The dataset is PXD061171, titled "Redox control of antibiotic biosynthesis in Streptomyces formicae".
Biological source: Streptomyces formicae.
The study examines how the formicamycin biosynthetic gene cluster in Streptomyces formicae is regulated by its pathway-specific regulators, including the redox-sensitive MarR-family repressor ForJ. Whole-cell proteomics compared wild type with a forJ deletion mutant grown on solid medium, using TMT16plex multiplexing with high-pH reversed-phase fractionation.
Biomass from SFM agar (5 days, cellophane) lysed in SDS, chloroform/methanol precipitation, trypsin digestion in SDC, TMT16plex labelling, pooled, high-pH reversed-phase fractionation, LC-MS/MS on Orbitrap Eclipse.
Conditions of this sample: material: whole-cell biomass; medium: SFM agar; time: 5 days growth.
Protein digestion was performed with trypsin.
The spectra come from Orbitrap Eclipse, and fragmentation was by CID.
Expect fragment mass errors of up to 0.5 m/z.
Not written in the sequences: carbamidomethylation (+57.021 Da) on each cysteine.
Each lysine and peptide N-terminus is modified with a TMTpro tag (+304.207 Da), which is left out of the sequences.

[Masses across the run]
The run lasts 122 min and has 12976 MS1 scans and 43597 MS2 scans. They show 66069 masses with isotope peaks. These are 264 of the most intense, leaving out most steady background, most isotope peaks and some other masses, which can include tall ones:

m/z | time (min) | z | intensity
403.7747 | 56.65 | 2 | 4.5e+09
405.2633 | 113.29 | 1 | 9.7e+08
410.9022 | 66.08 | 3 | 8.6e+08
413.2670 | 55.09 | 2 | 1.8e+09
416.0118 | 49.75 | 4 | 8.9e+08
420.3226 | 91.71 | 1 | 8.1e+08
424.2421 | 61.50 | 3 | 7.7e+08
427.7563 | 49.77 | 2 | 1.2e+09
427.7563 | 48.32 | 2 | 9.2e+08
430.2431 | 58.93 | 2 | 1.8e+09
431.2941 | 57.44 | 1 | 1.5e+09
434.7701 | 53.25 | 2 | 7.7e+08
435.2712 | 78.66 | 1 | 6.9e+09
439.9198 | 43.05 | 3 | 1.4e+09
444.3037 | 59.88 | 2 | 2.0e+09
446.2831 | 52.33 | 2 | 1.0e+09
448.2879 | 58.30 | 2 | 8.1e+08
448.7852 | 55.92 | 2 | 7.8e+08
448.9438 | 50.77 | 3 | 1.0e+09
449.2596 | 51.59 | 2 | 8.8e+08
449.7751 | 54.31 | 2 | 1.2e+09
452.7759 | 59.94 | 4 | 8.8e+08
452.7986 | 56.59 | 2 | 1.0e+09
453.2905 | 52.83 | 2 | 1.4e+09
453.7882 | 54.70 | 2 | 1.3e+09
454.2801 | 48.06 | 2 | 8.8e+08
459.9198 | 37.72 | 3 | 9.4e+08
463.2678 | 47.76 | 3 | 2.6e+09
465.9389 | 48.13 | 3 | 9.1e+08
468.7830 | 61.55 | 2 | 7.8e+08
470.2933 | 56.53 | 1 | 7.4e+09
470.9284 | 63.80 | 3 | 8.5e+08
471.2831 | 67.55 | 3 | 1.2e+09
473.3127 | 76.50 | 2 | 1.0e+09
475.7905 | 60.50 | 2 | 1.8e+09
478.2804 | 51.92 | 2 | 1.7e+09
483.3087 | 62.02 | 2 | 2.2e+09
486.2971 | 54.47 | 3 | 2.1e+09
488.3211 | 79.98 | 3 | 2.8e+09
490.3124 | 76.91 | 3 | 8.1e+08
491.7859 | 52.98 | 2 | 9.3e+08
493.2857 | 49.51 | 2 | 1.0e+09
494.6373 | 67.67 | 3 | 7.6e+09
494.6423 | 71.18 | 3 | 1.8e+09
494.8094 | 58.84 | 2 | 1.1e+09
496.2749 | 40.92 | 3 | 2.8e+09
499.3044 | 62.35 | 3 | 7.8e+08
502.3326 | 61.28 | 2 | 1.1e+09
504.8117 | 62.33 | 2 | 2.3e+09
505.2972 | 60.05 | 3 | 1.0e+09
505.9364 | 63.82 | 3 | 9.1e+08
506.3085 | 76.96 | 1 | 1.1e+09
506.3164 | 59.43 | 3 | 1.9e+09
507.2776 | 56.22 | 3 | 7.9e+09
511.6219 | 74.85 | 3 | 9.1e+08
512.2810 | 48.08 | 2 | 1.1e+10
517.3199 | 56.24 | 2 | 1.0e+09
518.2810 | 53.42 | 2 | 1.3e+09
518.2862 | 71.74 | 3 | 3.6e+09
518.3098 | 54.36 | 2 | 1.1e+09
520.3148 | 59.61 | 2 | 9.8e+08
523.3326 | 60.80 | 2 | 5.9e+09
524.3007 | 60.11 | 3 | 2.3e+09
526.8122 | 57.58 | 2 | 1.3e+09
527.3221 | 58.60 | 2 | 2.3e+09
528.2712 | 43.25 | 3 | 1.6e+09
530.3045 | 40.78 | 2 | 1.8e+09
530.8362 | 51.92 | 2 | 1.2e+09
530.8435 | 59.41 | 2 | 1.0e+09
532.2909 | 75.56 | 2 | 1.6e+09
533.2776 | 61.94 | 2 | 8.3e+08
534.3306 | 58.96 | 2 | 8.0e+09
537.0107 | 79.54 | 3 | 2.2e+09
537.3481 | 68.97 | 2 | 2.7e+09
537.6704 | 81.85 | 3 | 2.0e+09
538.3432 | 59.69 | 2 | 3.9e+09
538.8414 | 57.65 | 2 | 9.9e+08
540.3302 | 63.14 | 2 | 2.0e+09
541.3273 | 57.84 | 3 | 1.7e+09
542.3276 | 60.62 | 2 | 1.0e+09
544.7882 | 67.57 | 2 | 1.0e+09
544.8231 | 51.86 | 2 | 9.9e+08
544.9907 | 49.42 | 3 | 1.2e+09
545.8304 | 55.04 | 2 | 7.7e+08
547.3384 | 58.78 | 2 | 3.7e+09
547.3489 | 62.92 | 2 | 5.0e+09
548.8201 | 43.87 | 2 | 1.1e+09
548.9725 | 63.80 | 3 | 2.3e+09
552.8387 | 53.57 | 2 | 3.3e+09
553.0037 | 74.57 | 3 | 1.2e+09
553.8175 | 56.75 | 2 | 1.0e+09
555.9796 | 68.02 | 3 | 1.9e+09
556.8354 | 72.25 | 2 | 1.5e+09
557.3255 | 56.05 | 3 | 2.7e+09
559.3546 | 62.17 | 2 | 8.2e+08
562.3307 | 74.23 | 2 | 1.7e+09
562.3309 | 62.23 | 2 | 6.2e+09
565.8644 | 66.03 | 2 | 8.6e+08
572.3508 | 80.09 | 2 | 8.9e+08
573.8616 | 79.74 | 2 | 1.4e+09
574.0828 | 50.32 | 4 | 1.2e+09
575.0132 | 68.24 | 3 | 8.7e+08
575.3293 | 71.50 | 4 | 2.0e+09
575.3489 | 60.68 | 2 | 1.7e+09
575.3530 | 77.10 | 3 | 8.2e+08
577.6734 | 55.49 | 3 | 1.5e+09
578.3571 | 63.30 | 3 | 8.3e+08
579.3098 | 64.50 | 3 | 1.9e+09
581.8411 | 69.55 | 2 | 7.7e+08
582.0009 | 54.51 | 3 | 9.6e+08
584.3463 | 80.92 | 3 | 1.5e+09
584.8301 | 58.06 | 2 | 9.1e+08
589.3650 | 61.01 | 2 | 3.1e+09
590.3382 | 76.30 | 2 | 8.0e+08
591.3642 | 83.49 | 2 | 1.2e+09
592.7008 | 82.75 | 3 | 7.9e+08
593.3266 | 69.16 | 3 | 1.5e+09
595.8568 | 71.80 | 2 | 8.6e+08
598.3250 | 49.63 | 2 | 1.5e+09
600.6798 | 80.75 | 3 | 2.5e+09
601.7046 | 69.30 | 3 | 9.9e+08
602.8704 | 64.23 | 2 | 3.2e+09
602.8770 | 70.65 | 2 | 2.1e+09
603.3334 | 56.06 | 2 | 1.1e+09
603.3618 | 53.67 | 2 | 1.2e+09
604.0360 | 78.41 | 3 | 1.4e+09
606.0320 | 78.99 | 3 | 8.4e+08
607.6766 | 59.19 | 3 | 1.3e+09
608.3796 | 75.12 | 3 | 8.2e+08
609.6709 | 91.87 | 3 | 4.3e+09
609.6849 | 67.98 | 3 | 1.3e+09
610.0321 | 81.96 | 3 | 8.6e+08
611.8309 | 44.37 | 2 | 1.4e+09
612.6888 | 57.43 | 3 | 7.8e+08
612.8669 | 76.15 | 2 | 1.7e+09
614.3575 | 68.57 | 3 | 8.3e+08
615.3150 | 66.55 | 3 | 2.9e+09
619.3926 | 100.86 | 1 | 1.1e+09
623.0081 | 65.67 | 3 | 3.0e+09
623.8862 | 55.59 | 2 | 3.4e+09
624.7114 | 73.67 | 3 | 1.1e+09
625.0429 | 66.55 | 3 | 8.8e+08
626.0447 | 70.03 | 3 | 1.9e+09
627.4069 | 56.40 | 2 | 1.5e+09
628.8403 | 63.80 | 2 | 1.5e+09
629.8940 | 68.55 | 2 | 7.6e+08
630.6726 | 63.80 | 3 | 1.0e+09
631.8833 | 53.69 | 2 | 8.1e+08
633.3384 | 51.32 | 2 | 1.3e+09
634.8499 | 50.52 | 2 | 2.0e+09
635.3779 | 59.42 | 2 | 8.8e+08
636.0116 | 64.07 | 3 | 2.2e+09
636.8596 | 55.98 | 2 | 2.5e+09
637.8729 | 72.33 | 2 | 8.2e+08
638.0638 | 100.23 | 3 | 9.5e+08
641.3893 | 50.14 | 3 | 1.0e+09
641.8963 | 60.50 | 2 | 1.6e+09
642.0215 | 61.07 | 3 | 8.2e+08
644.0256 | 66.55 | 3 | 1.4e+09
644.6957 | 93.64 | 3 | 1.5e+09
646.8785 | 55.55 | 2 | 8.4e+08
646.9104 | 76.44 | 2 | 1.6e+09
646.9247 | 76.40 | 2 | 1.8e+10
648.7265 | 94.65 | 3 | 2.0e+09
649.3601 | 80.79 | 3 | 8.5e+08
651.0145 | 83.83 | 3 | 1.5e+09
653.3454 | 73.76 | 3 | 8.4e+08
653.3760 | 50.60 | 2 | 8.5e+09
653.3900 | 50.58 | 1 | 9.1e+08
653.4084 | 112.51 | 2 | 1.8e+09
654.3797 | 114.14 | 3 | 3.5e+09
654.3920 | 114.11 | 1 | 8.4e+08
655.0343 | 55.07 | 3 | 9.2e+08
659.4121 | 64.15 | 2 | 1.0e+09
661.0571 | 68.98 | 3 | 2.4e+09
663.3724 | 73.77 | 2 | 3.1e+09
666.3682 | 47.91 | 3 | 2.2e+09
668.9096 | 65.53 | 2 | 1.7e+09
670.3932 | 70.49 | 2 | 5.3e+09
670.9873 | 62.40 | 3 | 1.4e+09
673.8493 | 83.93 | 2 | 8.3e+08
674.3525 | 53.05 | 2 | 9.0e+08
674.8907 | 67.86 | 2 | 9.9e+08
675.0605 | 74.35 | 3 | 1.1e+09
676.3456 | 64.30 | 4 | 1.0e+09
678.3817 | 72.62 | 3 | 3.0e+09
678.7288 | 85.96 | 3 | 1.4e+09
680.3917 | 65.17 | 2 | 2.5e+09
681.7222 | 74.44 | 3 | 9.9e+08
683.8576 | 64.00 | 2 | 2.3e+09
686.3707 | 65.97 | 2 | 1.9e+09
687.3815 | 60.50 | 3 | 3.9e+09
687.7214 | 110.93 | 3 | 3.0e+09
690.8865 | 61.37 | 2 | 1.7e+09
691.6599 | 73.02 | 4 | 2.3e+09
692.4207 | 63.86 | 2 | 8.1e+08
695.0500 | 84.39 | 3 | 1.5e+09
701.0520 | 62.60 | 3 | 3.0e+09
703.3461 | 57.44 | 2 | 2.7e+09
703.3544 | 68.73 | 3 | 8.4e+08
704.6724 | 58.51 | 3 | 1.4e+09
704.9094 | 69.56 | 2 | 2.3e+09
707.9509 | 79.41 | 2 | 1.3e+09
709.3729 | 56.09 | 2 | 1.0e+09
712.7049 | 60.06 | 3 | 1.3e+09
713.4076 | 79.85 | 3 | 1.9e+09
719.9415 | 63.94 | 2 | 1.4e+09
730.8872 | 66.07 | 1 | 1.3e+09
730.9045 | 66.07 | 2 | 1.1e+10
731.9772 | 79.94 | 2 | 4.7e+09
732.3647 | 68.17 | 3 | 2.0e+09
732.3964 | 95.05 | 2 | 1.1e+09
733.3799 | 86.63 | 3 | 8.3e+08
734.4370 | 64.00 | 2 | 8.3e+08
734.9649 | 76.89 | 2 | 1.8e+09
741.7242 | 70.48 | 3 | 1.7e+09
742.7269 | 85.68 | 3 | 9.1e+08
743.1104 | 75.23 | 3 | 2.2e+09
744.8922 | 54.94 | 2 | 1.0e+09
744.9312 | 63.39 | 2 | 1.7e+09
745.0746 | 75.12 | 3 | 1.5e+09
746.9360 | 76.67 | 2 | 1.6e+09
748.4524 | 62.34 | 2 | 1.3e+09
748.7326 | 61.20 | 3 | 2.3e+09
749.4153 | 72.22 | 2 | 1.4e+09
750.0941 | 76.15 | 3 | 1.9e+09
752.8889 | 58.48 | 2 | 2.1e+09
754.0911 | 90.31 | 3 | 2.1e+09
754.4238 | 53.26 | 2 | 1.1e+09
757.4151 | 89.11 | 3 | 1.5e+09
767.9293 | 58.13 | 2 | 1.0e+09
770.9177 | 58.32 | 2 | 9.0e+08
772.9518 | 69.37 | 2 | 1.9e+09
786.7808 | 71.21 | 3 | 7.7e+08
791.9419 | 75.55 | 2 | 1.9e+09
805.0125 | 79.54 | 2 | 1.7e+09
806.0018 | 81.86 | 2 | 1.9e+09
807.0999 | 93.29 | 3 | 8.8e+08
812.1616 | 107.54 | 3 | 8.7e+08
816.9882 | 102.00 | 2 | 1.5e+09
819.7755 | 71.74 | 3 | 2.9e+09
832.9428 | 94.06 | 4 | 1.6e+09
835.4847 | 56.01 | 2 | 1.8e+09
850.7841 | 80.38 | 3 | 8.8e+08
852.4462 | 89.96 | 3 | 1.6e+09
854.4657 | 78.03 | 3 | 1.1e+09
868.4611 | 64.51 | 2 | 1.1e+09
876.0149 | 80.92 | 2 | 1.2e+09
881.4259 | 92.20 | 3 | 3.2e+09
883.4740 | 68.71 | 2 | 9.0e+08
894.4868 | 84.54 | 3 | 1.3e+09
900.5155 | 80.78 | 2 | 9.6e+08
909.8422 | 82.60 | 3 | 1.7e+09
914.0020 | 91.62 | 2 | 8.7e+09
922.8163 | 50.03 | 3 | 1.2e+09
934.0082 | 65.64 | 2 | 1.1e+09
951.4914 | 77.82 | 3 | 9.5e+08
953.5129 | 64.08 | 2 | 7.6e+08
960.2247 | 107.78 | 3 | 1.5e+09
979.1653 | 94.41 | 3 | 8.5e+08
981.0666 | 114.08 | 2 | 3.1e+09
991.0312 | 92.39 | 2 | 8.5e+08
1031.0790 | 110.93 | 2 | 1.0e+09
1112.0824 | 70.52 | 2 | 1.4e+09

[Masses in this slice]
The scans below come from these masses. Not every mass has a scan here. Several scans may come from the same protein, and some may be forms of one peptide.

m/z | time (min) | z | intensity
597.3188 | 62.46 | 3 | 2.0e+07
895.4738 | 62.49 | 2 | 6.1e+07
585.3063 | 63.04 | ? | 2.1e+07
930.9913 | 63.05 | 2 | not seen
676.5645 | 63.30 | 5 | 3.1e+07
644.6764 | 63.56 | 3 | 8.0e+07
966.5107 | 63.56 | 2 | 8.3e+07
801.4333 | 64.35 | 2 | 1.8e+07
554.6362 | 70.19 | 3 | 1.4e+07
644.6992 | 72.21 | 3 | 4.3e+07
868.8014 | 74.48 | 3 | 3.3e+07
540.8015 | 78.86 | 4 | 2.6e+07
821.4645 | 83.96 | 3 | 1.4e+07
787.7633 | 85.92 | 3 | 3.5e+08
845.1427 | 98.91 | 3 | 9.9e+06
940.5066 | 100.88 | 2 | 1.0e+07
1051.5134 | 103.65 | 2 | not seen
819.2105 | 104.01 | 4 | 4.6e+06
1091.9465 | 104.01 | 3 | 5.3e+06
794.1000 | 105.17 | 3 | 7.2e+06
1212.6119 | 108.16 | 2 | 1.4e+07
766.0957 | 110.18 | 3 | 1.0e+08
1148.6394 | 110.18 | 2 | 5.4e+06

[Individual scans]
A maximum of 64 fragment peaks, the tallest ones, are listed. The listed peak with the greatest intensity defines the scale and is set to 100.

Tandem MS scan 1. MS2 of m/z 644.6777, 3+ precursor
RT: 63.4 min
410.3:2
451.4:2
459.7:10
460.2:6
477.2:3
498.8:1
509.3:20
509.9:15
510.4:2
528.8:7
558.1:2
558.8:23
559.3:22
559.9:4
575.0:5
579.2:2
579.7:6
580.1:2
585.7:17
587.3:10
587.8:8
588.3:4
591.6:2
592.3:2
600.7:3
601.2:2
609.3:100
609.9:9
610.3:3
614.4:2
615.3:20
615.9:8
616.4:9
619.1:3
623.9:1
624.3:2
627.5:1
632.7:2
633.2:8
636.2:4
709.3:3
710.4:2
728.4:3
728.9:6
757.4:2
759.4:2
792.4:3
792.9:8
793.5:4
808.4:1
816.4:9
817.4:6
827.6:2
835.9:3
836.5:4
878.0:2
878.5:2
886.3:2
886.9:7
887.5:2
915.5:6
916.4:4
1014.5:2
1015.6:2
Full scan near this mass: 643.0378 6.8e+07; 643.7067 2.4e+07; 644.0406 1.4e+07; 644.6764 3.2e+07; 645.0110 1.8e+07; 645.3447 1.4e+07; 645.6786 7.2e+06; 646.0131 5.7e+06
Ion assignments:
477.2 y(6)
816.4 y(11)
915.5 y(12)
1014.5 y(13)
459.7 b(5)(2+)
509.3 b(6)(2+)
558.8 b(7)(2+)
587.8 b(8)(2+)
615.9 b(9)(2+)
728.4 b(12)(2+)
792.4 b(14)(2+)
835.9 b(15)(2+)
817.4 y(11) iso1
916.4 y(12) iso1
1015.6 y(13) iso1
Peptide: HYDVVVVGGGPAGASTAA
Est. probability: 99%

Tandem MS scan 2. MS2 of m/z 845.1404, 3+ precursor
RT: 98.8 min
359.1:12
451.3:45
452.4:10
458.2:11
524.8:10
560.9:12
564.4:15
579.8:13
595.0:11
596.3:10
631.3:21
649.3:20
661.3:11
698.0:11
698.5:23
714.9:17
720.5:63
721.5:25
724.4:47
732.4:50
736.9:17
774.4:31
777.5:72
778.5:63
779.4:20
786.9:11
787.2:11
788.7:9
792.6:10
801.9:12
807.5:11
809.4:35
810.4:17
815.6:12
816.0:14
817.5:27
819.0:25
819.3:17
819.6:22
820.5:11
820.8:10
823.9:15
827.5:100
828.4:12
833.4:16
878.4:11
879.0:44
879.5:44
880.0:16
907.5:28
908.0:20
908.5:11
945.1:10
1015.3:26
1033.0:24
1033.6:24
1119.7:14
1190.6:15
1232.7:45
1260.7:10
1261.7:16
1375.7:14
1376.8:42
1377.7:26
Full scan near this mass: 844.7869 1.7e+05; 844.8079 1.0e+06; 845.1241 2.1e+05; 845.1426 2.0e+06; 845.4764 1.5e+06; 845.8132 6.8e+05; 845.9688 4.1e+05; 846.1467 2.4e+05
Ion assignments: no assignments
Peptide: unknown

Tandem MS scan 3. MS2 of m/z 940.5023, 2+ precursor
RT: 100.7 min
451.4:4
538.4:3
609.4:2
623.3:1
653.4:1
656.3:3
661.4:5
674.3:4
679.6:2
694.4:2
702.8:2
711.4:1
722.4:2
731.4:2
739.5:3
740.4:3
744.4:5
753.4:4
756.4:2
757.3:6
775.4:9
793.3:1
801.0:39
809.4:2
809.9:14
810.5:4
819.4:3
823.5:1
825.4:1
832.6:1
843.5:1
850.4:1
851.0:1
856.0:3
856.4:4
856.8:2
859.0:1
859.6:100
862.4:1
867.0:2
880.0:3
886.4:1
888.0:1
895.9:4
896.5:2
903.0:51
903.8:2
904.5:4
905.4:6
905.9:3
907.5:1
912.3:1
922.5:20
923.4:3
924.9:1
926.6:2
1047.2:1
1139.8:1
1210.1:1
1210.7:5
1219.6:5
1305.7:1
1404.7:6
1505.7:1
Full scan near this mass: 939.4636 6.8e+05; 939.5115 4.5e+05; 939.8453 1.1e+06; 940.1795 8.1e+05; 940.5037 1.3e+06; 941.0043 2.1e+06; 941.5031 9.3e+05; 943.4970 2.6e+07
Ion assignments:
1219.6 y(12)
661.4 b(4)
1404.7 b(11)
819.4 y(8)-H2O
Peptide: GEGLPADVDFVTLVSG
Est. probability: 90%

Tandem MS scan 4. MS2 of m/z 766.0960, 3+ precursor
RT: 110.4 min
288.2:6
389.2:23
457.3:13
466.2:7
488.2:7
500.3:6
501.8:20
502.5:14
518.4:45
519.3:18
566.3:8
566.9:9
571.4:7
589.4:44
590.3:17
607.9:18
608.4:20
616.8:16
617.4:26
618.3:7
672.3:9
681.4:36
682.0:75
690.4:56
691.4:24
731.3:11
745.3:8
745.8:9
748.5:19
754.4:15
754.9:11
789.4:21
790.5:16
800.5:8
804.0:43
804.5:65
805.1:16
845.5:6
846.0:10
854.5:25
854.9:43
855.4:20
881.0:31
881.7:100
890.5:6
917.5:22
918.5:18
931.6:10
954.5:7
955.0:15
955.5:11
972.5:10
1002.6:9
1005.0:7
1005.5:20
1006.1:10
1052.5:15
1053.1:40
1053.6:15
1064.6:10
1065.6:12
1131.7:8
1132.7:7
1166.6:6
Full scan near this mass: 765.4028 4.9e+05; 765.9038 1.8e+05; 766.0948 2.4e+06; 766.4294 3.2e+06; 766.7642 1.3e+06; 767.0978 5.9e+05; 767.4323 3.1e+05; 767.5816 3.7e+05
Ion assignments:
288.2 y(2)
389.2 y(3)
518.4 y(4)
589.4 y(5)
690.4 y(6)
789.4 y(7)
917.5 y(8)
1064.6 y(9)
931.6 b(6)
1002.6 b(7)
1131.7 b(8)
616.8 b(9)(2+)
754.4 b(11)(2+)
804.0 b(12)(2+)
854.9 b(13)(2+)
954.5 b(15)(2+)
1005.5 b(16)(2+)
500.3 y(4)-H2O
571.4 y(5)-H2O
672.3 y(6)-H2O
800.5 b(5)-H2O
607.9 b(9)-H2O(2+)
681.4 b(10)-H2O(2+)
745.3 b(11)-H2O(2+)
845.5 b(13)-H2O(2+)
590.3 y(5) iso1
691.4 y(6) iso1
1132.7 b(8) iso1
Peptide: VDVLSLAETFQVTAETIR
Est. probability: 99%

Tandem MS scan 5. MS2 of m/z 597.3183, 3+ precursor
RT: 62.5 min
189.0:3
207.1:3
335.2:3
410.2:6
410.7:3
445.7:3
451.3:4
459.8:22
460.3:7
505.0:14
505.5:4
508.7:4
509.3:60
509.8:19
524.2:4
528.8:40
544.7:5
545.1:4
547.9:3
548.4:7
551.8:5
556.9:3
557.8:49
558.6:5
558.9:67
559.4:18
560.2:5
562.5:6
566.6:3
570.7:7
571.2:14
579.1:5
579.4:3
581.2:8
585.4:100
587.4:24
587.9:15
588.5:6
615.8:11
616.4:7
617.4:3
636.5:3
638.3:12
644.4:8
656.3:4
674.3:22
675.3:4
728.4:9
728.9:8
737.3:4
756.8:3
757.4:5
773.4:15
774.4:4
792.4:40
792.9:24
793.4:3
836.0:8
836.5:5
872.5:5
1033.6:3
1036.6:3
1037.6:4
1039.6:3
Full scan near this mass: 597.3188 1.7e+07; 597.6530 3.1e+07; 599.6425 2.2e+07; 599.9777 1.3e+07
Against scan 1, this peptide measures about 142.08 Da lighter. The peaks in common include that scan's b(5)(2+), b(6)(2+), b(7)(2+), b(9)(2+), b(12)(2+), b(14)(2+) and b(15)(2+). Moved by the same mass: scan 1's y(6) to 335.2 (y(4) here), y(11) to 674.3 (y(9) here), y(12) to 773.4 (y(10) here), y(13) to 872.5 (y(11) here).
Ion assignments:
207.1 y(2)
335.2 y(4)
674.3 y(9)
773.4 y(10)
872.5 y(11)
459.8 b(5)(2+)
509.3 b(6)(2+)
558.9 b(7)(2+)
615.8 b(9)(2+)
644.4 b(10)(2+)
728.4 b(12)(2+)
792.4 b(14)(2+)
836.0 b(15)(2+)
189.0 y(2)-H2O
587.4 b(8)(2+) or b(2)-H2O
675.3 y(9) iso1
774.4 y(10) iso1
Peptide: HYDVVVVGGGPAGAST
Est. probability: 99%

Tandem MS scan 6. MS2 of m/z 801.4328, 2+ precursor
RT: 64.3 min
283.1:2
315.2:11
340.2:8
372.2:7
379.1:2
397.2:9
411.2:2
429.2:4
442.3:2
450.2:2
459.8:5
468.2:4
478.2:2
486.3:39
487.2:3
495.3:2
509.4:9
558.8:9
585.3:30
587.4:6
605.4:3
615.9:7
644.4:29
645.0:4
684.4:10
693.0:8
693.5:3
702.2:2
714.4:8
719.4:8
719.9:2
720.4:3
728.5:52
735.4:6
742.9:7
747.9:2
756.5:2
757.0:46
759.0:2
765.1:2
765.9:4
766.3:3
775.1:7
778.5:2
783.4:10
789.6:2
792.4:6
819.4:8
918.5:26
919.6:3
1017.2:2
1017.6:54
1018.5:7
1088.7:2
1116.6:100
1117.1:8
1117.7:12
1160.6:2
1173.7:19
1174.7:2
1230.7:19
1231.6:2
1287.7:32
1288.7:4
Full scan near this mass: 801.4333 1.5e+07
Relative to scan 5, this peptide measures about 188.08 Da lighter. Shared peaks include scan 5's b(7)(2+), b(10)(2+) and b(12)(2+). Moved by the same mass: that scan's y(9) to 486.3 (y(7) here), y(10) to 585.3 (y(8) here), y(11) to 684.4 (y(9) here).
Ion assignments:
315.2 y(4)
372.2 y(5)
429.2 y(6)
486.3 y(7)
585.3 y(8)
684.4 y(9)
783.4 y(10)
1160.6 y(13)
442.3 b(1)
605.4 b(2)
720.4 b(3)
819.4 b(4)
918.5 b(5)
1017.6 b(6)
1116.6 b(7)
558.8 b(7)(2+)
1173.7 b(8)
1230.7 b(9)
1287.7 b(10)
644.4 b(10)(2+)
693.0 b(11)(2+)
728.5 b(12)(2+)
757.0 b(13)(2+)
411.2 y(6)-H2O
468.2 y(7)-H2O
587.4 b(2)-H2O
1088.7 a(7)
792.4 parent-H2O(2+)
487.2 y(7) iso1
919.6 b(5) iso1
1018.5 b(6) iso1
1174.7 b(8) iso1
1231.6 b(9) iso1
1288.7 b(10) iso1
Peptide: HYDVVVVGGGPAGA
Est. probability: 99%

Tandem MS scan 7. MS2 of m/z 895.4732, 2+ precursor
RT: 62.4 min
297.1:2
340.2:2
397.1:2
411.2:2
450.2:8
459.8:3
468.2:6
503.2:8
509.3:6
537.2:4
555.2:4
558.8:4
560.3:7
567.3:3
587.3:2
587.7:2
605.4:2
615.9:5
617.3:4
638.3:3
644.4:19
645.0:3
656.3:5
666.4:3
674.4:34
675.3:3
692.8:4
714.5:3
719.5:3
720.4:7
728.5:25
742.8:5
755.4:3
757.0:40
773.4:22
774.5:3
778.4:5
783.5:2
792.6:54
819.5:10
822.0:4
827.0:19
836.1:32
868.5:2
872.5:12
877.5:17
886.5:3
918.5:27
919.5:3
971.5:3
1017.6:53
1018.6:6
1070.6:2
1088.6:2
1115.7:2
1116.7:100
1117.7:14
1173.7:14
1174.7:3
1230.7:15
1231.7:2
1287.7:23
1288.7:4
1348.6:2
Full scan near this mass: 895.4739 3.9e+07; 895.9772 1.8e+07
The same neutral mass as scan 5, in a different charge state and at about the same time. Recurring here: that scan's b(9)(2+), b(10)(2+), b(12)(2+), b(14)(2+), b(15)(2+), y(9), y(10) and y(11).
Ion assignments:
503.2 y(6)
560.3 y(7)
617.3 y(8)
674.4 y(9)
773.4 y(10)
872.5 y(11)
971.5 y(12)
605.4 b(2)
720.4 b(3)
819.5 b(4)
918.5 b(5)
1017.6 b(6)
1116.7 b(7)
1173.7 b(8)
1230.7 b(9)
615.9 b(9)(2+)
1287.7 b(10)
644.4 b(10)(2+)
728.5 b(12)(2+)
757.0 b(13)(2+)
792.6 b(14)(2+)
836.1 b(15)(2+)
656.3 y(9)-H2O
755.4 y(10)-H2O
587.3 b(2)-H2O
827.0 b(15)-H2O(2+)
886.5 parent-H2O(2+)
675.3 y(9) iso1
774.5 y(10) iso1
919.5 b(5) iso1
1018.6 b(6) iso1
1117.7 b(7) iso1
1174.7 b(8) iso1
1231.7 b(9) iso1
1288.7 b(10) iso1
Peptide: HYDVVVVGGGPAGAST
Est. probability: 99%

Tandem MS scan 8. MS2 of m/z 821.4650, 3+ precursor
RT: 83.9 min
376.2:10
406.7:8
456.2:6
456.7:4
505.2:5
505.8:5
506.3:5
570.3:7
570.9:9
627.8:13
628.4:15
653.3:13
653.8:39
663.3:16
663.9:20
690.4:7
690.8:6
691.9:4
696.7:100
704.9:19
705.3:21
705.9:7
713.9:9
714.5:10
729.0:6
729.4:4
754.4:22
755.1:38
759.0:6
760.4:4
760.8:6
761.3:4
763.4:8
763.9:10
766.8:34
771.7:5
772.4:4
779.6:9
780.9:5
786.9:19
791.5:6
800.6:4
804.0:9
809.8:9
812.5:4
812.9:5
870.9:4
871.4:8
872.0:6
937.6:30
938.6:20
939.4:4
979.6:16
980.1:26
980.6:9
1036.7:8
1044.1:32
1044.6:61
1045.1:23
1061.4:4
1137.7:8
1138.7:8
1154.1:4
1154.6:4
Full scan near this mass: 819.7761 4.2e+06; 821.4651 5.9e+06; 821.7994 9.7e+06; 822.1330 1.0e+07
Ion assignments:
376.2 y(3)
505.2 y(4)
937.6 y(5)
1036.7 y(6)
1137.7 y(7)
812.5 b(5)
406.7 b(5)(2+)
505.8 b(7)(2+)
570.3 b(8)(2+)
627.8 b(9)(2+)
663.3 b(10)(2+)
713.9 b(11)(2+)
763.4 b(12)(2+)
979.6 b(13)(2+)
1044.1 b(14)(2+)
696.7 b(14)(3+)
766.8 b(16)(3+)
704.9 b(11)-H2O(2+)
754.4 b(12)-H2O(2+)
653.3 y(9)-H2O(2+) or b(13)(3+)
938.6 y(5) iso1
Peptide: ELGAHVVEDATVKEPLF
Est. probability: 99%

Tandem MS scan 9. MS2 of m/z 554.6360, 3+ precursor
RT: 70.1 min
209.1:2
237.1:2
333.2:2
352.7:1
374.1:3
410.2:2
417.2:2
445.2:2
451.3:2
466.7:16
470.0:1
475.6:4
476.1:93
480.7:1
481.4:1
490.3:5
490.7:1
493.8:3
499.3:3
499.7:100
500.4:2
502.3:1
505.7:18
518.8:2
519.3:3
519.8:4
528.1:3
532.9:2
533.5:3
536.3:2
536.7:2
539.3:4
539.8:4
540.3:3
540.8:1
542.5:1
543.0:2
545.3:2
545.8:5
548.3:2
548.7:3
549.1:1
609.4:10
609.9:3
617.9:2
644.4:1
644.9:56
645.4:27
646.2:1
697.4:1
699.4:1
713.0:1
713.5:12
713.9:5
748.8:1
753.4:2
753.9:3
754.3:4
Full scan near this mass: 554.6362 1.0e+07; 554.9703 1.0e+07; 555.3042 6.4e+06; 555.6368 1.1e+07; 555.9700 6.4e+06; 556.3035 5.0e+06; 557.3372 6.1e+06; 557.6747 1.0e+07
Ion assignments:
237.1 y(2)
374.1 y(3)
609.4 b(9)(2+)
644.9 b(10)(2+)
713.5 b(11)(2+)
476.1 b(11)(3+)
499.7 b(12)(3+)
Peptide: AGRDEGTLLAHAF
Est. probability: 99%

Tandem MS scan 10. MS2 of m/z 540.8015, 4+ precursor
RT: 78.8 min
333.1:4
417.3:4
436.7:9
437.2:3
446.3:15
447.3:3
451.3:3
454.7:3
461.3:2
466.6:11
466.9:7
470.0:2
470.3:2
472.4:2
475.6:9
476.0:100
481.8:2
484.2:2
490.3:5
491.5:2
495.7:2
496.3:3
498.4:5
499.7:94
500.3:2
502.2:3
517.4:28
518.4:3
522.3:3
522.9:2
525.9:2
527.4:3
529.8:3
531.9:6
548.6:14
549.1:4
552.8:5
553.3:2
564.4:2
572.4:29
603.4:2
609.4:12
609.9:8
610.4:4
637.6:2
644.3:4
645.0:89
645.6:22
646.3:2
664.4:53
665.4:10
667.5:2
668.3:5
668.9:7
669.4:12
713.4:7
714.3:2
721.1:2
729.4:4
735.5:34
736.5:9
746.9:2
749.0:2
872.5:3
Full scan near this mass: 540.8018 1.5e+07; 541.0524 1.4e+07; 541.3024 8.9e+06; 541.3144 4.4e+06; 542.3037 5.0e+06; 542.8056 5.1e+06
Compared with scan 9, this peptide measures about 498.29 Da heavier. Recurring here: that scan's b(9)(2+), b(10)(2+), b(11)(3+) and b(12)(3+). Moved by the same mass: that scan's y(2) to 735.5 (y(7) here).
Ion assignments:
446.3 y(4)
517.4 y(5)
664.4 y(6)
735.5 y(7)
472.4 y(9)(2+)
609.4 b(9)(2+)
645.0 b(10)(2+)
476.0 b(11)(3+)
499.7 b(12)(3+)
436.7 y(8)(2+) or b(6)-H2O(2+)
572.4 b(3)-NH3 or b(14)(3+)
447.3 y(4) iso1
518.4 y(5) iso1
665.4 y(6) iso1
736.5 y(7) iso1
Peptide: AGRDEGTLLAHAFALTGR
Est. probability: 99%

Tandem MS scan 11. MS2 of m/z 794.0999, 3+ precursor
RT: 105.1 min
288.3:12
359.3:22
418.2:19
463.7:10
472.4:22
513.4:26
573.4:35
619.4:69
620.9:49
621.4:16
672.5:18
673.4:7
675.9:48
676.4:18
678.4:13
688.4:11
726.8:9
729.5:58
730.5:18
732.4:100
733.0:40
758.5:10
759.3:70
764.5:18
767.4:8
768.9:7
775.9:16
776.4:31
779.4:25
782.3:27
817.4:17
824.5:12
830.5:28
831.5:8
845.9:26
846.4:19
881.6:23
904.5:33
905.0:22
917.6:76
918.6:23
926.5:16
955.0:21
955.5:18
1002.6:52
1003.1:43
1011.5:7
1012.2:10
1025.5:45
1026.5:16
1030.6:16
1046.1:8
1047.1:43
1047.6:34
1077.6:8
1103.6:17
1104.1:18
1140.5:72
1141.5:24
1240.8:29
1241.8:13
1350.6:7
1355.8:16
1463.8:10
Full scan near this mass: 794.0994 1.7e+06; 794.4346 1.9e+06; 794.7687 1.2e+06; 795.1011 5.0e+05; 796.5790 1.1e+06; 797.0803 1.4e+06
Ion assignments:
288.3 y(2)
359.3 y(3)
472.4 y(4)
573.4 y(5)
672.5 y(6)
729.5 y(7)
830.5 y(8)
917.6 y(9)
1030.6 y(10)
1240.8 y(12)
620.9 y(12)(2+)
1355.8 y(13)
678.4 y(13)(2+)
881.6 y(16)(2+)
619.4 b(4)
779.4 b(5)
926.5 b(6)
463.7 b(6)(2+)
1025.5 b(7)
513.4 b(7)(2+)
1140.5 b(8)
1350.6 b(10)
675.9 b(10)(2+)
1463.8 b(11)
732.4 b(11)(2+)
775.9 b(12)(2+)
904.5 b(15)(2+)
955.0 b(16)(2+)
1011.5 b(17)(2+)
1047.1 b(18)(2+)
1103.6 b(19)(2+)
817.4 b(13)-H2O(2+)
1002.6 b(17)-H2O(2+)
673.4 y(6) iso1
730.5 y(7) iso1
831.5 y(8) iso1
918.6 y(9) iso1
1026.5 b(7) iso1
1141.5 b(8) iso1
1241.8 y(12) iso1
Peptide: GDAACFVDPLLSTGVTLALR
Est. probability: 99%

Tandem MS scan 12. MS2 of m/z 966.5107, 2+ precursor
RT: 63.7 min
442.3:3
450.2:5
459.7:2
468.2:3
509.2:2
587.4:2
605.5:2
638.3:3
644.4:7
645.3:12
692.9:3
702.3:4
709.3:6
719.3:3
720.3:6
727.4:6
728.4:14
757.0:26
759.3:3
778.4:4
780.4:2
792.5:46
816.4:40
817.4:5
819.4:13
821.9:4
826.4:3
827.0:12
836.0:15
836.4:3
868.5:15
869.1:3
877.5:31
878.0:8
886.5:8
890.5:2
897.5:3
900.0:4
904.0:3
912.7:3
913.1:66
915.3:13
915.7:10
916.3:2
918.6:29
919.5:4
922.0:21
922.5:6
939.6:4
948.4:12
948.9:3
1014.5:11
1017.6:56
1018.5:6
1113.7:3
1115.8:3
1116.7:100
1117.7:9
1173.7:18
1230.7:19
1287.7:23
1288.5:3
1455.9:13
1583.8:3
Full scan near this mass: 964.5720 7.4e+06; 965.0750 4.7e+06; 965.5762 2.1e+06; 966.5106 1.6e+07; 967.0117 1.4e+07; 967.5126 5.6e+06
Same neutral mass as scan 1, at another charge and at about the same time. Recurring here: scan 1's b(12)(2+), b(14)(2+), b(15)(2+), y(11), y(12) and y(13).
Ion assignments:
645.3 y(8)
759.3 y(10)
816.4 y(11)
915.3 y(12)
1014.5 y(13)
1113.7 y(14)
442.3 b(1)
605.5 b(2)
720.3 b(3)
819.4 b(4)
918.6 b(5)
1017.6 b(6)
1116.7 b(7)
1173.7 b(8)
1230.7 b(9)
1287.7 b(10)
1455.9 b(12)
728.4 b(12)(2+)
757.0 b(13)(2+)
1583.8 b(14)
792.5 b(14)(2+)
836.0 b(15)(2+)
922.0 b(17)(2+)
897.5 y(12)-H2O
587.4 b(2)-H2O
827.0 b(15)-H2O(2+)
877.5 b(16)-H2O(2+)
913.1 b(17)-H2O(2+)
890.5 a(5)
817.4 y(11) iso1
919.5 b(5) iso1
1018.5 b(6) iso1
1117.7 b(7) iso1
Peptide: HYDVVVVGGGPAGASTAA
Est. probability: 99%

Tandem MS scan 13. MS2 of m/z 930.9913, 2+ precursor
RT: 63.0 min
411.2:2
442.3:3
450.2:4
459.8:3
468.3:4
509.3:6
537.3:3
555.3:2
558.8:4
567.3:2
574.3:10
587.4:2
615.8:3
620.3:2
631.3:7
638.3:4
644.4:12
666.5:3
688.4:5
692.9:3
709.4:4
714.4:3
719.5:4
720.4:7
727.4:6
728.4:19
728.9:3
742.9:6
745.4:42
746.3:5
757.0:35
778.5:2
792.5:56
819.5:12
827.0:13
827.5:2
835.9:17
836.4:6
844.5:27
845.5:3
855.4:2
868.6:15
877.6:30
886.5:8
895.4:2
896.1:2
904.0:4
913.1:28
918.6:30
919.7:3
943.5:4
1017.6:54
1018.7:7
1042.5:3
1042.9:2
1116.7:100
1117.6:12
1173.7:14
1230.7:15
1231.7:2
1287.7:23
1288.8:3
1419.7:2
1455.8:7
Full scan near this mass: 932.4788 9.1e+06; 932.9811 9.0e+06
Relative to scan 5, this peptide measures about 71.03 Da heavier. Recurring here: that scan's b(10)(2+), b(12)(2+), b(14)(2+) and b(15)(2+). Moved by the same mass: scan 5's y(9) to 745.4 (y(10) here), y(10) to 844.5 (y(11) here), y(11) to 943.5 (y(12) here).
Ion assignments:
574.3 y(7)
631.3 y(8)
688.4 y(9)
745.4 y(10)
844.5 y(11)
943.5 y(12)
1419.7 y(16)
442.3 b(1)
720.4 b(3)
819.5 b(4)
918.6 b(5)
1017.6 b(6)
1116.7 b(7)
1173.7 b(8)
1230.7 b(9)
1287.7 b(10)
644.4 b(10)(2+)
1455.8 b(12)
728.4 b(12)(2+)
757.0 b(13)(2+)
792.5 b(14)(2+)
835.9 b(15)(2+)
727.4 y(10)-H2O
587.4 b(2)-H2O
827.0 b(15)-H2O(2+)
746.3 y(10) iso1
845.5 y(11) iso1
919.7 b(5) iso1
1018.7 b(6) iso1
1117.6 b(7) iso1
1231.7 b(9) iso1
1288.8 b(10) iso1
Peptide: HYDVVVVGGGPAGASTA
Est. probability: 99%

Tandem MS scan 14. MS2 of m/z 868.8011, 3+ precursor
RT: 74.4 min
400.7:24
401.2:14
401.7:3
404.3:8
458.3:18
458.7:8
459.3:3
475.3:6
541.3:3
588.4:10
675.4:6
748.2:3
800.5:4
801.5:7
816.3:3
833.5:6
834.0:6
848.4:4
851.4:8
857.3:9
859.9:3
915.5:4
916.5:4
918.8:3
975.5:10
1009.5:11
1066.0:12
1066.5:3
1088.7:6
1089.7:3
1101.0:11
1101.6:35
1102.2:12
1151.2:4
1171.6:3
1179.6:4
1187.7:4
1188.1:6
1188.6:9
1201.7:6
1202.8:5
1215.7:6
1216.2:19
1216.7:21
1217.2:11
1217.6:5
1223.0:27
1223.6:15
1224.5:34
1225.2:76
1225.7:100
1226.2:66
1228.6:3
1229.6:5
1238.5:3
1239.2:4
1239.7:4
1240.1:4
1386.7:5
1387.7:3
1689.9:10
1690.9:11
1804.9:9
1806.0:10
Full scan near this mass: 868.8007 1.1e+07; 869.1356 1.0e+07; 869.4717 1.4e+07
Ion assignments:
800.5 y(6)
400.7 y(6)(2+)
915.5 y(7)
458.7 y(7)(2+)
1101.6 y(9)
1188.6 y(10)
1066.0 y(21)(2+)
1101.0 y(22)(2+)
404.3 b(1)
475.3 b(2)
588.4 b(3)
675.4 b(4)
975.5 b(8)
1088.7 b(9)
1201.7 b(10)
1689.9 b(16)
1804.9 b(17)
1215.7 b(22)(2+)
541.3 y(4)-NH3
1171.6 y(10)-NH3
1228.6 y(11)-NH3
1386.7 y(13)-NH3
833.5 a(6)
1089.7 b(9) iso1
1202.8 b(10) iso1
1387.7 y(13)-NH3 iso1
1690.9 b(16) iso1
1806.0 b(17) iso1
Peptide: VAISGEGGLLSAGSADDLEQVRR
Est. probability: 99%

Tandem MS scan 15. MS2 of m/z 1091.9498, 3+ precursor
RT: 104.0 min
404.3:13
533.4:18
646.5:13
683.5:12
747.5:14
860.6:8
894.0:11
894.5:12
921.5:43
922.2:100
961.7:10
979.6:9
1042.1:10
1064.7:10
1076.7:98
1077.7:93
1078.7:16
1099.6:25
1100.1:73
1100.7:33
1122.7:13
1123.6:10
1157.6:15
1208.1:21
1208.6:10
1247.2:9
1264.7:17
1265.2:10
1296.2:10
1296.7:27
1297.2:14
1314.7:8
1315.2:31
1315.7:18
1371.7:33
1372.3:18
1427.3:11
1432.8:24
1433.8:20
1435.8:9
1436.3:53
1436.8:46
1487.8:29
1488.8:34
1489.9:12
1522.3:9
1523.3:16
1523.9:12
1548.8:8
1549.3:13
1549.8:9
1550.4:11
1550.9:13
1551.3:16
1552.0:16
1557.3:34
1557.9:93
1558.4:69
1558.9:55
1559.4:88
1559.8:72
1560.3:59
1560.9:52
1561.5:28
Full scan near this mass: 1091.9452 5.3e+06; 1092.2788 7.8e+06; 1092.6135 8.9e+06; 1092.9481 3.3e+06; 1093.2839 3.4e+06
Ion assignments:
683.5 y(6)
1487.8 y(14)
921.5 y(17)(2+)
1208.1 y(23)(2+)
1264.7 y(24)(2+)
1315.2 y(25)(2+)
1371.7 y(26)(2+)
1436.3 y(27)(2+)
404.3 b(1)
533.4 b(2)
646.5 b(3)
747.5 b(4)
860.6 b(5)
961.7 b(6)
1432.8 b(11)
894.5 b(14)(2+)
1042.1 b(18)(2+)
1296.2 b(22)(2+)
1315.7 y(12)-H2O
1076.7 y(9) or b(7)
1099.6 y(21)(2+) or b(19)(2+)
1433.8 b(11) iso1
1488.8 y(14) iso1
Peptide: VELTLTDAGLDVVRPGAADFFVPVAQLR
Est. probability: 90%

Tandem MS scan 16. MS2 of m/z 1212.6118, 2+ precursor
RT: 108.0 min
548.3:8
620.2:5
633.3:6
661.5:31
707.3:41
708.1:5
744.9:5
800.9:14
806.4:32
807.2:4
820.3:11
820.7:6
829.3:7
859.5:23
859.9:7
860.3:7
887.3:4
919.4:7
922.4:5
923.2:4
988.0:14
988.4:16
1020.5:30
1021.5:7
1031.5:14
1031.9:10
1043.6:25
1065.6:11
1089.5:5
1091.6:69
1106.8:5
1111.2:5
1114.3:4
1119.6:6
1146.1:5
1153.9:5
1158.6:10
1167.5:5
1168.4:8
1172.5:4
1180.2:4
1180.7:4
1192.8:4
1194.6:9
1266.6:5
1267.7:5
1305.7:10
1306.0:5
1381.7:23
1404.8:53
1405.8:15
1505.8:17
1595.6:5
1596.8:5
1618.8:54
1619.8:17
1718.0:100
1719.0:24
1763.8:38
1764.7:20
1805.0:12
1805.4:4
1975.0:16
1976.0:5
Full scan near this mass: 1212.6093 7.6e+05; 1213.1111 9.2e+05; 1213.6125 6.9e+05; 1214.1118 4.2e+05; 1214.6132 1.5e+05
Against scan 3, the neutral mass is about 544.22 Da heavier. Shared peaks include that scan's b(4) and b(11). Shifted by that mass: scan 3's y(12) to 1763.8 (y(18) here).
Ion assignments:
620.2 y(7)
707.3 y(8)
806.4 y(9)
919.4 y(10)
1020.5 y(11)
1119.6 y(12)
1266.6 y(13)
1381.7 y(14)
1595.6 y(16)
1763.8 y(18)
548.3 b(3)
661.5 b(4)
829.3 b(6)
1043.6 b(8)
1158.6 b(9)
1305.7 b(10)
1404.8 b(11)
1505.8 b(12)
1618.8 b(13)
1718.0 b(14)
1805.0 b(15)
1975.0 b(17)
633.3 a(4)
708.1 y(8) iso1
1021.5 y(11) iso1
1267.7 y(13) iso1
1405.8 b(11) iso1
1596.8 y(16) iso1
1619.8 b(13) iso1
1719.0 b(14) iso1
1764.7 y(18) iso1
1976.0 b(17) iso1
Peptide: GEGLPADVDFVTLVSGLSDGGD
Est. probability: 99%

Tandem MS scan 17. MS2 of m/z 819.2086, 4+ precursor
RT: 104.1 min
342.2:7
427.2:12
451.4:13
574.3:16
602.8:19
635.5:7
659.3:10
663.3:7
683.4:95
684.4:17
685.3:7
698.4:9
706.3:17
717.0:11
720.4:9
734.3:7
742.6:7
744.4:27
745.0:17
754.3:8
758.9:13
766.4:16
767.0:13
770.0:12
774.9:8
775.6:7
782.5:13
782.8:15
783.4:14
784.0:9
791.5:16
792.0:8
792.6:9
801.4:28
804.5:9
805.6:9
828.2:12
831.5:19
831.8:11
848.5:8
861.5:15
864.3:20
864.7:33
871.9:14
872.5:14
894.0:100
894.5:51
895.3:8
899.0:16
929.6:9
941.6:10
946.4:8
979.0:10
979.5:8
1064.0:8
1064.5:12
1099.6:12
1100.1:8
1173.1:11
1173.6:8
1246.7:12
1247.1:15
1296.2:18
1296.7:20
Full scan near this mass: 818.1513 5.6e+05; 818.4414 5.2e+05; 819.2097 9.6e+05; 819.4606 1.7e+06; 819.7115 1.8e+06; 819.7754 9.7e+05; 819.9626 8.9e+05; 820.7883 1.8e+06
Same neutral mass as scan 15, in a different charge state and at about the same time. The peaks in common include scan 15's b(14)(2+), b(22)(2+) and y(6).
Ion assignments:
683.4 y(6)
342.2 y(6)(2+)
782.5 y(7)
929.6 y(8)
744.4 y(14)(2+)
872.5 y(16)(2+)
979.0 y(18)(2+)
1064.5 y(20)(2+)
805.6 y(23)(3+)
894.0 b(14)(2+)
1173.1 b(20)(2+)
1247.1 b(21)(2+)
1296.7 b(22)(2+)
1099.6 y(21)(2+) or b(19)(2+)
684.4 y(6) iso1
Peptide: VELTLTDAGLDVVRPGAADFFVPVAQLR
Est. probability: 90%

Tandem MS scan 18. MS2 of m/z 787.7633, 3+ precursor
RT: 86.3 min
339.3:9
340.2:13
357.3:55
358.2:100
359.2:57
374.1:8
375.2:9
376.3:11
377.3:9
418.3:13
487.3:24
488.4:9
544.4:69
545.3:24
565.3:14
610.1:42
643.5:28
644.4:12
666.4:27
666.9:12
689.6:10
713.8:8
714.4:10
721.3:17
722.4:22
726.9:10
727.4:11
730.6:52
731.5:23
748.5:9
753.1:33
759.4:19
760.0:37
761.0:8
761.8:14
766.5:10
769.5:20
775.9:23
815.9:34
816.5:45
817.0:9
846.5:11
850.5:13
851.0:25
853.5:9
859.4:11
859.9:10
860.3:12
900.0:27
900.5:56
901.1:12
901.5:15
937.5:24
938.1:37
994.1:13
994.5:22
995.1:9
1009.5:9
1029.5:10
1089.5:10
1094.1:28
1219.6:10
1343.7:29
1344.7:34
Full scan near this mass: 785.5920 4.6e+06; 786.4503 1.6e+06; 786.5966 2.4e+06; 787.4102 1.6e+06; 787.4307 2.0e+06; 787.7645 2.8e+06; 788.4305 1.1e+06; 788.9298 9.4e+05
Ion assignments: no assignments
Peptide: unassigned

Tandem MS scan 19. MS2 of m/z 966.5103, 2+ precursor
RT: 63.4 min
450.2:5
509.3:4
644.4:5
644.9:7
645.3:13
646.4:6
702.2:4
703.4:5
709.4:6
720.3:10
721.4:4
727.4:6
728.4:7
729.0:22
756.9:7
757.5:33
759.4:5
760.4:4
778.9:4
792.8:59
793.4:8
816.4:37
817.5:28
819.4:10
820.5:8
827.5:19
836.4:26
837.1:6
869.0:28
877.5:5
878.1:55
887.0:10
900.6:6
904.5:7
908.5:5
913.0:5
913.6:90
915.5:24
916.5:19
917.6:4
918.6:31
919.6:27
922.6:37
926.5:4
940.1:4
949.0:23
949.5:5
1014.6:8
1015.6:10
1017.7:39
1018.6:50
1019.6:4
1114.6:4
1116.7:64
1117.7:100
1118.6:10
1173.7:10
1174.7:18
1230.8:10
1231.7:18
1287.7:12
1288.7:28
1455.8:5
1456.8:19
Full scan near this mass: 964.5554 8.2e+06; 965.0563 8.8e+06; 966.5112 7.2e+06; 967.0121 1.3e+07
The same precursor as scan 12 and at about the same time. Recurring here: scan 12's b(10), b(12), b(12)(2+), y(8), y(10), y(11), y(12) and y(13).
Ion assignments:
645.3 y(8)
759.4 y(10)
816.4 y(11)
915.5 y(12)
1014.6 y(13)
720.3 b(3)
819.4 b(4)
918.6 b(5)
1017.7 b(6)
1116.7 b(7)
1173.7 b(8)
1230.8 b(9)
1287.7 b(10)
644.4 b(10)(2+)
1455.8 b(12)
728.4 b(12)(2+)
703.4 b(3)-NH3
900.6 b(5)-H2O
646.4 y(8) iso1
721.4 b(3) iso1
Peptide: HYDVVVVGGGPAGASTAA
Est. probability: 99%

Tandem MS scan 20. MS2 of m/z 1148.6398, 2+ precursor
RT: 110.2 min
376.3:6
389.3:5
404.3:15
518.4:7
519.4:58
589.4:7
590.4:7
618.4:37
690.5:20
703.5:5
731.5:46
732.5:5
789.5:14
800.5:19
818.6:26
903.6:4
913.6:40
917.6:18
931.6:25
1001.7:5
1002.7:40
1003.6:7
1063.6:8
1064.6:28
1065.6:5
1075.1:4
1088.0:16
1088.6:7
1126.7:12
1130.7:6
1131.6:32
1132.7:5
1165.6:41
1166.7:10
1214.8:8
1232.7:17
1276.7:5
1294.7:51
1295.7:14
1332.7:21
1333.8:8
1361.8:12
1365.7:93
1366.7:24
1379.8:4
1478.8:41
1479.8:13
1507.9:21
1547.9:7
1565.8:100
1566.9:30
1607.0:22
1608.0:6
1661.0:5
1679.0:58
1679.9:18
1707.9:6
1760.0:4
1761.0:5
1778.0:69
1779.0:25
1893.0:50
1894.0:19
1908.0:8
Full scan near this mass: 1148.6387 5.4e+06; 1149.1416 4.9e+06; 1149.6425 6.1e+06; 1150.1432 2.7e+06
The same neutral mass as scan 4, in a different charge state and at about the same time. The peaks in common include scan 4's b(8), y(3), y(4), y(5), y(6), y(7), y(8) and y(9).
Ion assignments:
389.3 y(3)
518.4 y(4)
589.4 y(5)
690.5 y(6)
789.5 y(7)
917.6 y(8)
1064.6 y(9)
1165.6 y(10)
1294.7 y(11)
1365.7 y(12)
1478.8 y(13)
1565.8 y(14)
1679.0 y(15)
1778.0 y(16)
1893.0 y(17)
404.3 b(1)
519.4 b(2)
618.4 b(3)
731.5 b(4)
818.6 b(5)
931.6 b(6)
1002.7 b(7)
1131.6 b(8)
1232.7 b(9)
1379.8 b(10)
1507.9 b(11)
1607.0 b(12)
1707.9 b(13)
1908.0 b(15)
1276.7 y(11)-H2O
1547.9 y(14)-H2O
1661.0 y(15)-H2O
1760.0 y(16)-H2O
800.5 b(5)-H2O
913.6 b(6)-H2O
1214.8 b(9)-H2O
1361.8 b(10)-H2O
376.3 a(1)
703.5 a(4)
903.6 a(6)
732.5 b(4) iso1
1003.6 b(7) iso1
1065.6 y(9) iso1
1132.7 b(8) iso1
1166.7 y(10) iso1
1295.7 y(11) iso1
1366.7 y(12) iso1
1479.8 y(13) iso1
1566.9 y(14) iso1
1608.0 b(12) iso1
1679.9 y(15) iso1
1894.0 y(17) iso1
Peptide: VDVLSLAETFQVTAETIR
Est. probability: 99%

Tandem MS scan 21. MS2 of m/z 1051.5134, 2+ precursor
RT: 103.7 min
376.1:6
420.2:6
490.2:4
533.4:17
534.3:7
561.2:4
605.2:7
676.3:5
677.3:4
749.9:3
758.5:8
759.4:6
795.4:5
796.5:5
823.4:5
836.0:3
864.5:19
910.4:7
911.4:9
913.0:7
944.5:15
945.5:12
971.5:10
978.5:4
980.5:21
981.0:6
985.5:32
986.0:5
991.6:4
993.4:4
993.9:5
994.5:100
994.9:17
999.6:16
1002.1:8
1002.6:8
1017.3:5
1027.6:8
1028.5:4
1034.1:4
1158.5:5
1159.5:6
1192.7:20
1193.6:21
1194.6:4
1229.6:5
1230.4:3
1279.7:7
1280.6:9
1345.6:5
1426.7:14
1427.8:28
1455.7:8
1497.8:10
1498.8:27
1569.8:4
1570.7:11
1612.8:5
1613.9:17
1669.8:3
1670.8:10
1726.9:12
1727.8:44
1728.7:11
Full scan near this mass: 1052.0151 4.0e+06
Ion assignments:
376.1 y(3)
490.2 y(5)
605.2 y(6)
676.3 y(7)
823.4 y(8)
910.4 y(9)
1158.5 y(11)
1569.8 y(14)
420.2 b(1)
533.4 b(2)
758.5 b(4)
944.5 b(5)
1192.7 b(7)
1279.7 b(8)
1426.7 b(9)
1497.8 b(10)
1612.8 b(11)
1669.8 b(12)
1726.9 b(13)
1455.7 y(13)-NH3
1027.6 b(6)-H2O
534.3 b(2) iso1
Peptide: DLPQWTFSFADGGPYP
Est. probability: 99%

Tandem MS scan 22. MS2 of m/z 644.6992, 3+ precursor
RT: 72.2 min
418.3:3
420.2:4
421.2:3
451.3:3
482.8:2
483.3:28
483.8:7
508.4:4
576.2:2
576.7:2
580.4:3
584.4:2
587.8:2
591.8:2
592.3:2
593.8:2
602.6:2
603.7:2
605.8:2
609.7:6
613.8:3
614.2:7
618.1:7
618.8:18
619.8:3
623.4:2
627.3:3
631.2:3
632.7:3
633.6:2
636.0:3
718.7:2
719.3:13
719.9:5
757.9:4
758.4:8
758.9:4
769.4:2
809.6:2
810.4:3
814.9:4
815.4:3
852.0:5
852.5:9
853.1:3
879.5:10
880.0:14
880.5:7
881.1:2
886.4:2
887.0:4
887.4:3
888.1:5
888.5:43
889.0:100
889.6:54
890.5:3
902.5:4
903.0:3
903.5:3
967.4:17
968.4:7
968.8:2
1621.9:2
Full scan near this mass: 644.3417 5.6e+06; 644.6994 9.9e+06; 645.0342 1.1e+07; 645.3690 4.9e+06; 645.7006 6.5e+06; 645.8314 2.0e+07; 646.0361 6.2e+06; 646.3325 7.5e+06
Ion assignments:
967.4 y(7)
757.9 y(9)(2+)
418.3 b(1)
483.3 b(3)(2+)
814.9 b(8)(2+)
879.5 b(9)(2+)
968.4 y(7) iso1
Peptide: IKDWSYNLER
Est. probability: 85%

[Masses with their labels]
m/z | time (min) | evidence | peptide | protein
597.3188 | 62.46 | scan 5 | HYDVVVVGGGPAGAST | FAD-binding protein (A0A291QJE3)
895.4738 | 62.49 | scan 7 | HYDVVVVGGGPAGAST | FAD-binding protein (A0A291QJE3)
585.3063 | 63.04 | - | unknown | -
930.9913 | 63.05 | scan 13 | HYDVVVVGGGPAGASTA | FAD-binding protein (A0A291QJE3)
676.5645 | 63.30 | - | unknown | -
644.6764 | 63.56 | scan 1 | HYDVVVVGGGPAGASTAA | FAD-binding protein (A0A291QJE3)
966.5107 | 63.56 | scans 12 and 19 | HYDVVVVGGGPAGASTAA | FAD-binding protein (A0A291QJE3)
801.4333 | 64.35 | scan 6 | HYDVVVVGGGPAGA | FAD-binding protein (A0A291QJE3)
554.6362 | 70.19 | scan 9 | AGRDEGTLLAHAF | Aminotransferase, DegT family (A0A291QKK9)
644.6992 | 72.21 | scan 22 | IKDWSYNLER | FAD-binding protein (A0A291QJE3)
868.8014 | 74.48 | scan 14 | VAISGEGGLLSAGSADDLEQVRR | Aminotransferase, DegT family (A0A291QKK9)
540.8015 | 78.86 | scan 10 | AGRDEGTLLAHAFALTGR | Aminotransferase, DegT family (A0A291QKK9)
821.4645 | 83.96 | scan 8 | ELGAHVVEDATVKEPLF | FAD-binding protein (A0A291QJE3)
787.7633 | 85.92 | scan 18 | unknown | -
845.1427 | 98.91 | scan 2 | unknown | -
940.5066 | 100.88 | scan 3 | GEGLPADVDFVTLVSG | FAD-binding protein (A0A291QJE3)
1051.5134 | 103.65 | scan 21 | DLPQWTFSFADGGPYP | FAD-binding protein (A0A291QJE3)
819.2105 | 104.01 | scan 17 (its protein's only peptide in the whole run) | VELTLTDAGLDVVRPGAADFFVPVAQLR | Integral membrane protein related to pyrimidine synthesis (A0A291Q462) (rests on one peptide)
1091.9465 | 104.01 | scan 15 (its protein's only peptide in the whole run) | VELTLTDAGLDVVRPGAADFFVPVAQLR | Integral membrane protein related to pyrimidine synthesis (A0A291Q462) (rests on one peptide)
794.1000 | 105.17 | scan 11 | GDAACFVDPLLSTGVTLALR | FAD-binding protein (A0A291QJE3)
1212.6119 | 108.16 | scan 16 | GEGLPADVDFVTLVSGLSDGGD | FAD-binding protein (A0A291QJE3)
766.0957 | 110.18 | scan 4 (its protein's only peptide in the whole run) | VDVLSLAETFQVTAETIR | Lactose phosphotransferase system repressor (A0A291QAE9) (rests on one peptide)
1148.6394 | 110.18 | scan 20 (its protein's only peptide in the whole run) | VDVLSLAETFQVTAETIR | Lactose phosphotransferase system repressor (A0A291QAE9) (rests on one peptide)

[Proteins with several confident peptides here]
- Scans 1, 3, 5, 6, 7, 8, 11, 12, 13, 16, 19, 21 and 22: 10 peptides of FAD-binding protein (KY5_6674, A0A291QJE3). These scans cover residues 7-24, 85-100, 120-136, 275-284, 294-313 and 378-399 of its 430 residues.
- Scans 9, 10 and 14: 3 peptides of Aminotransferase, DegT family (KY5_6967c, A0A291QKK9). These scans cover residues 149-166 and 523-545 of its 713 residues.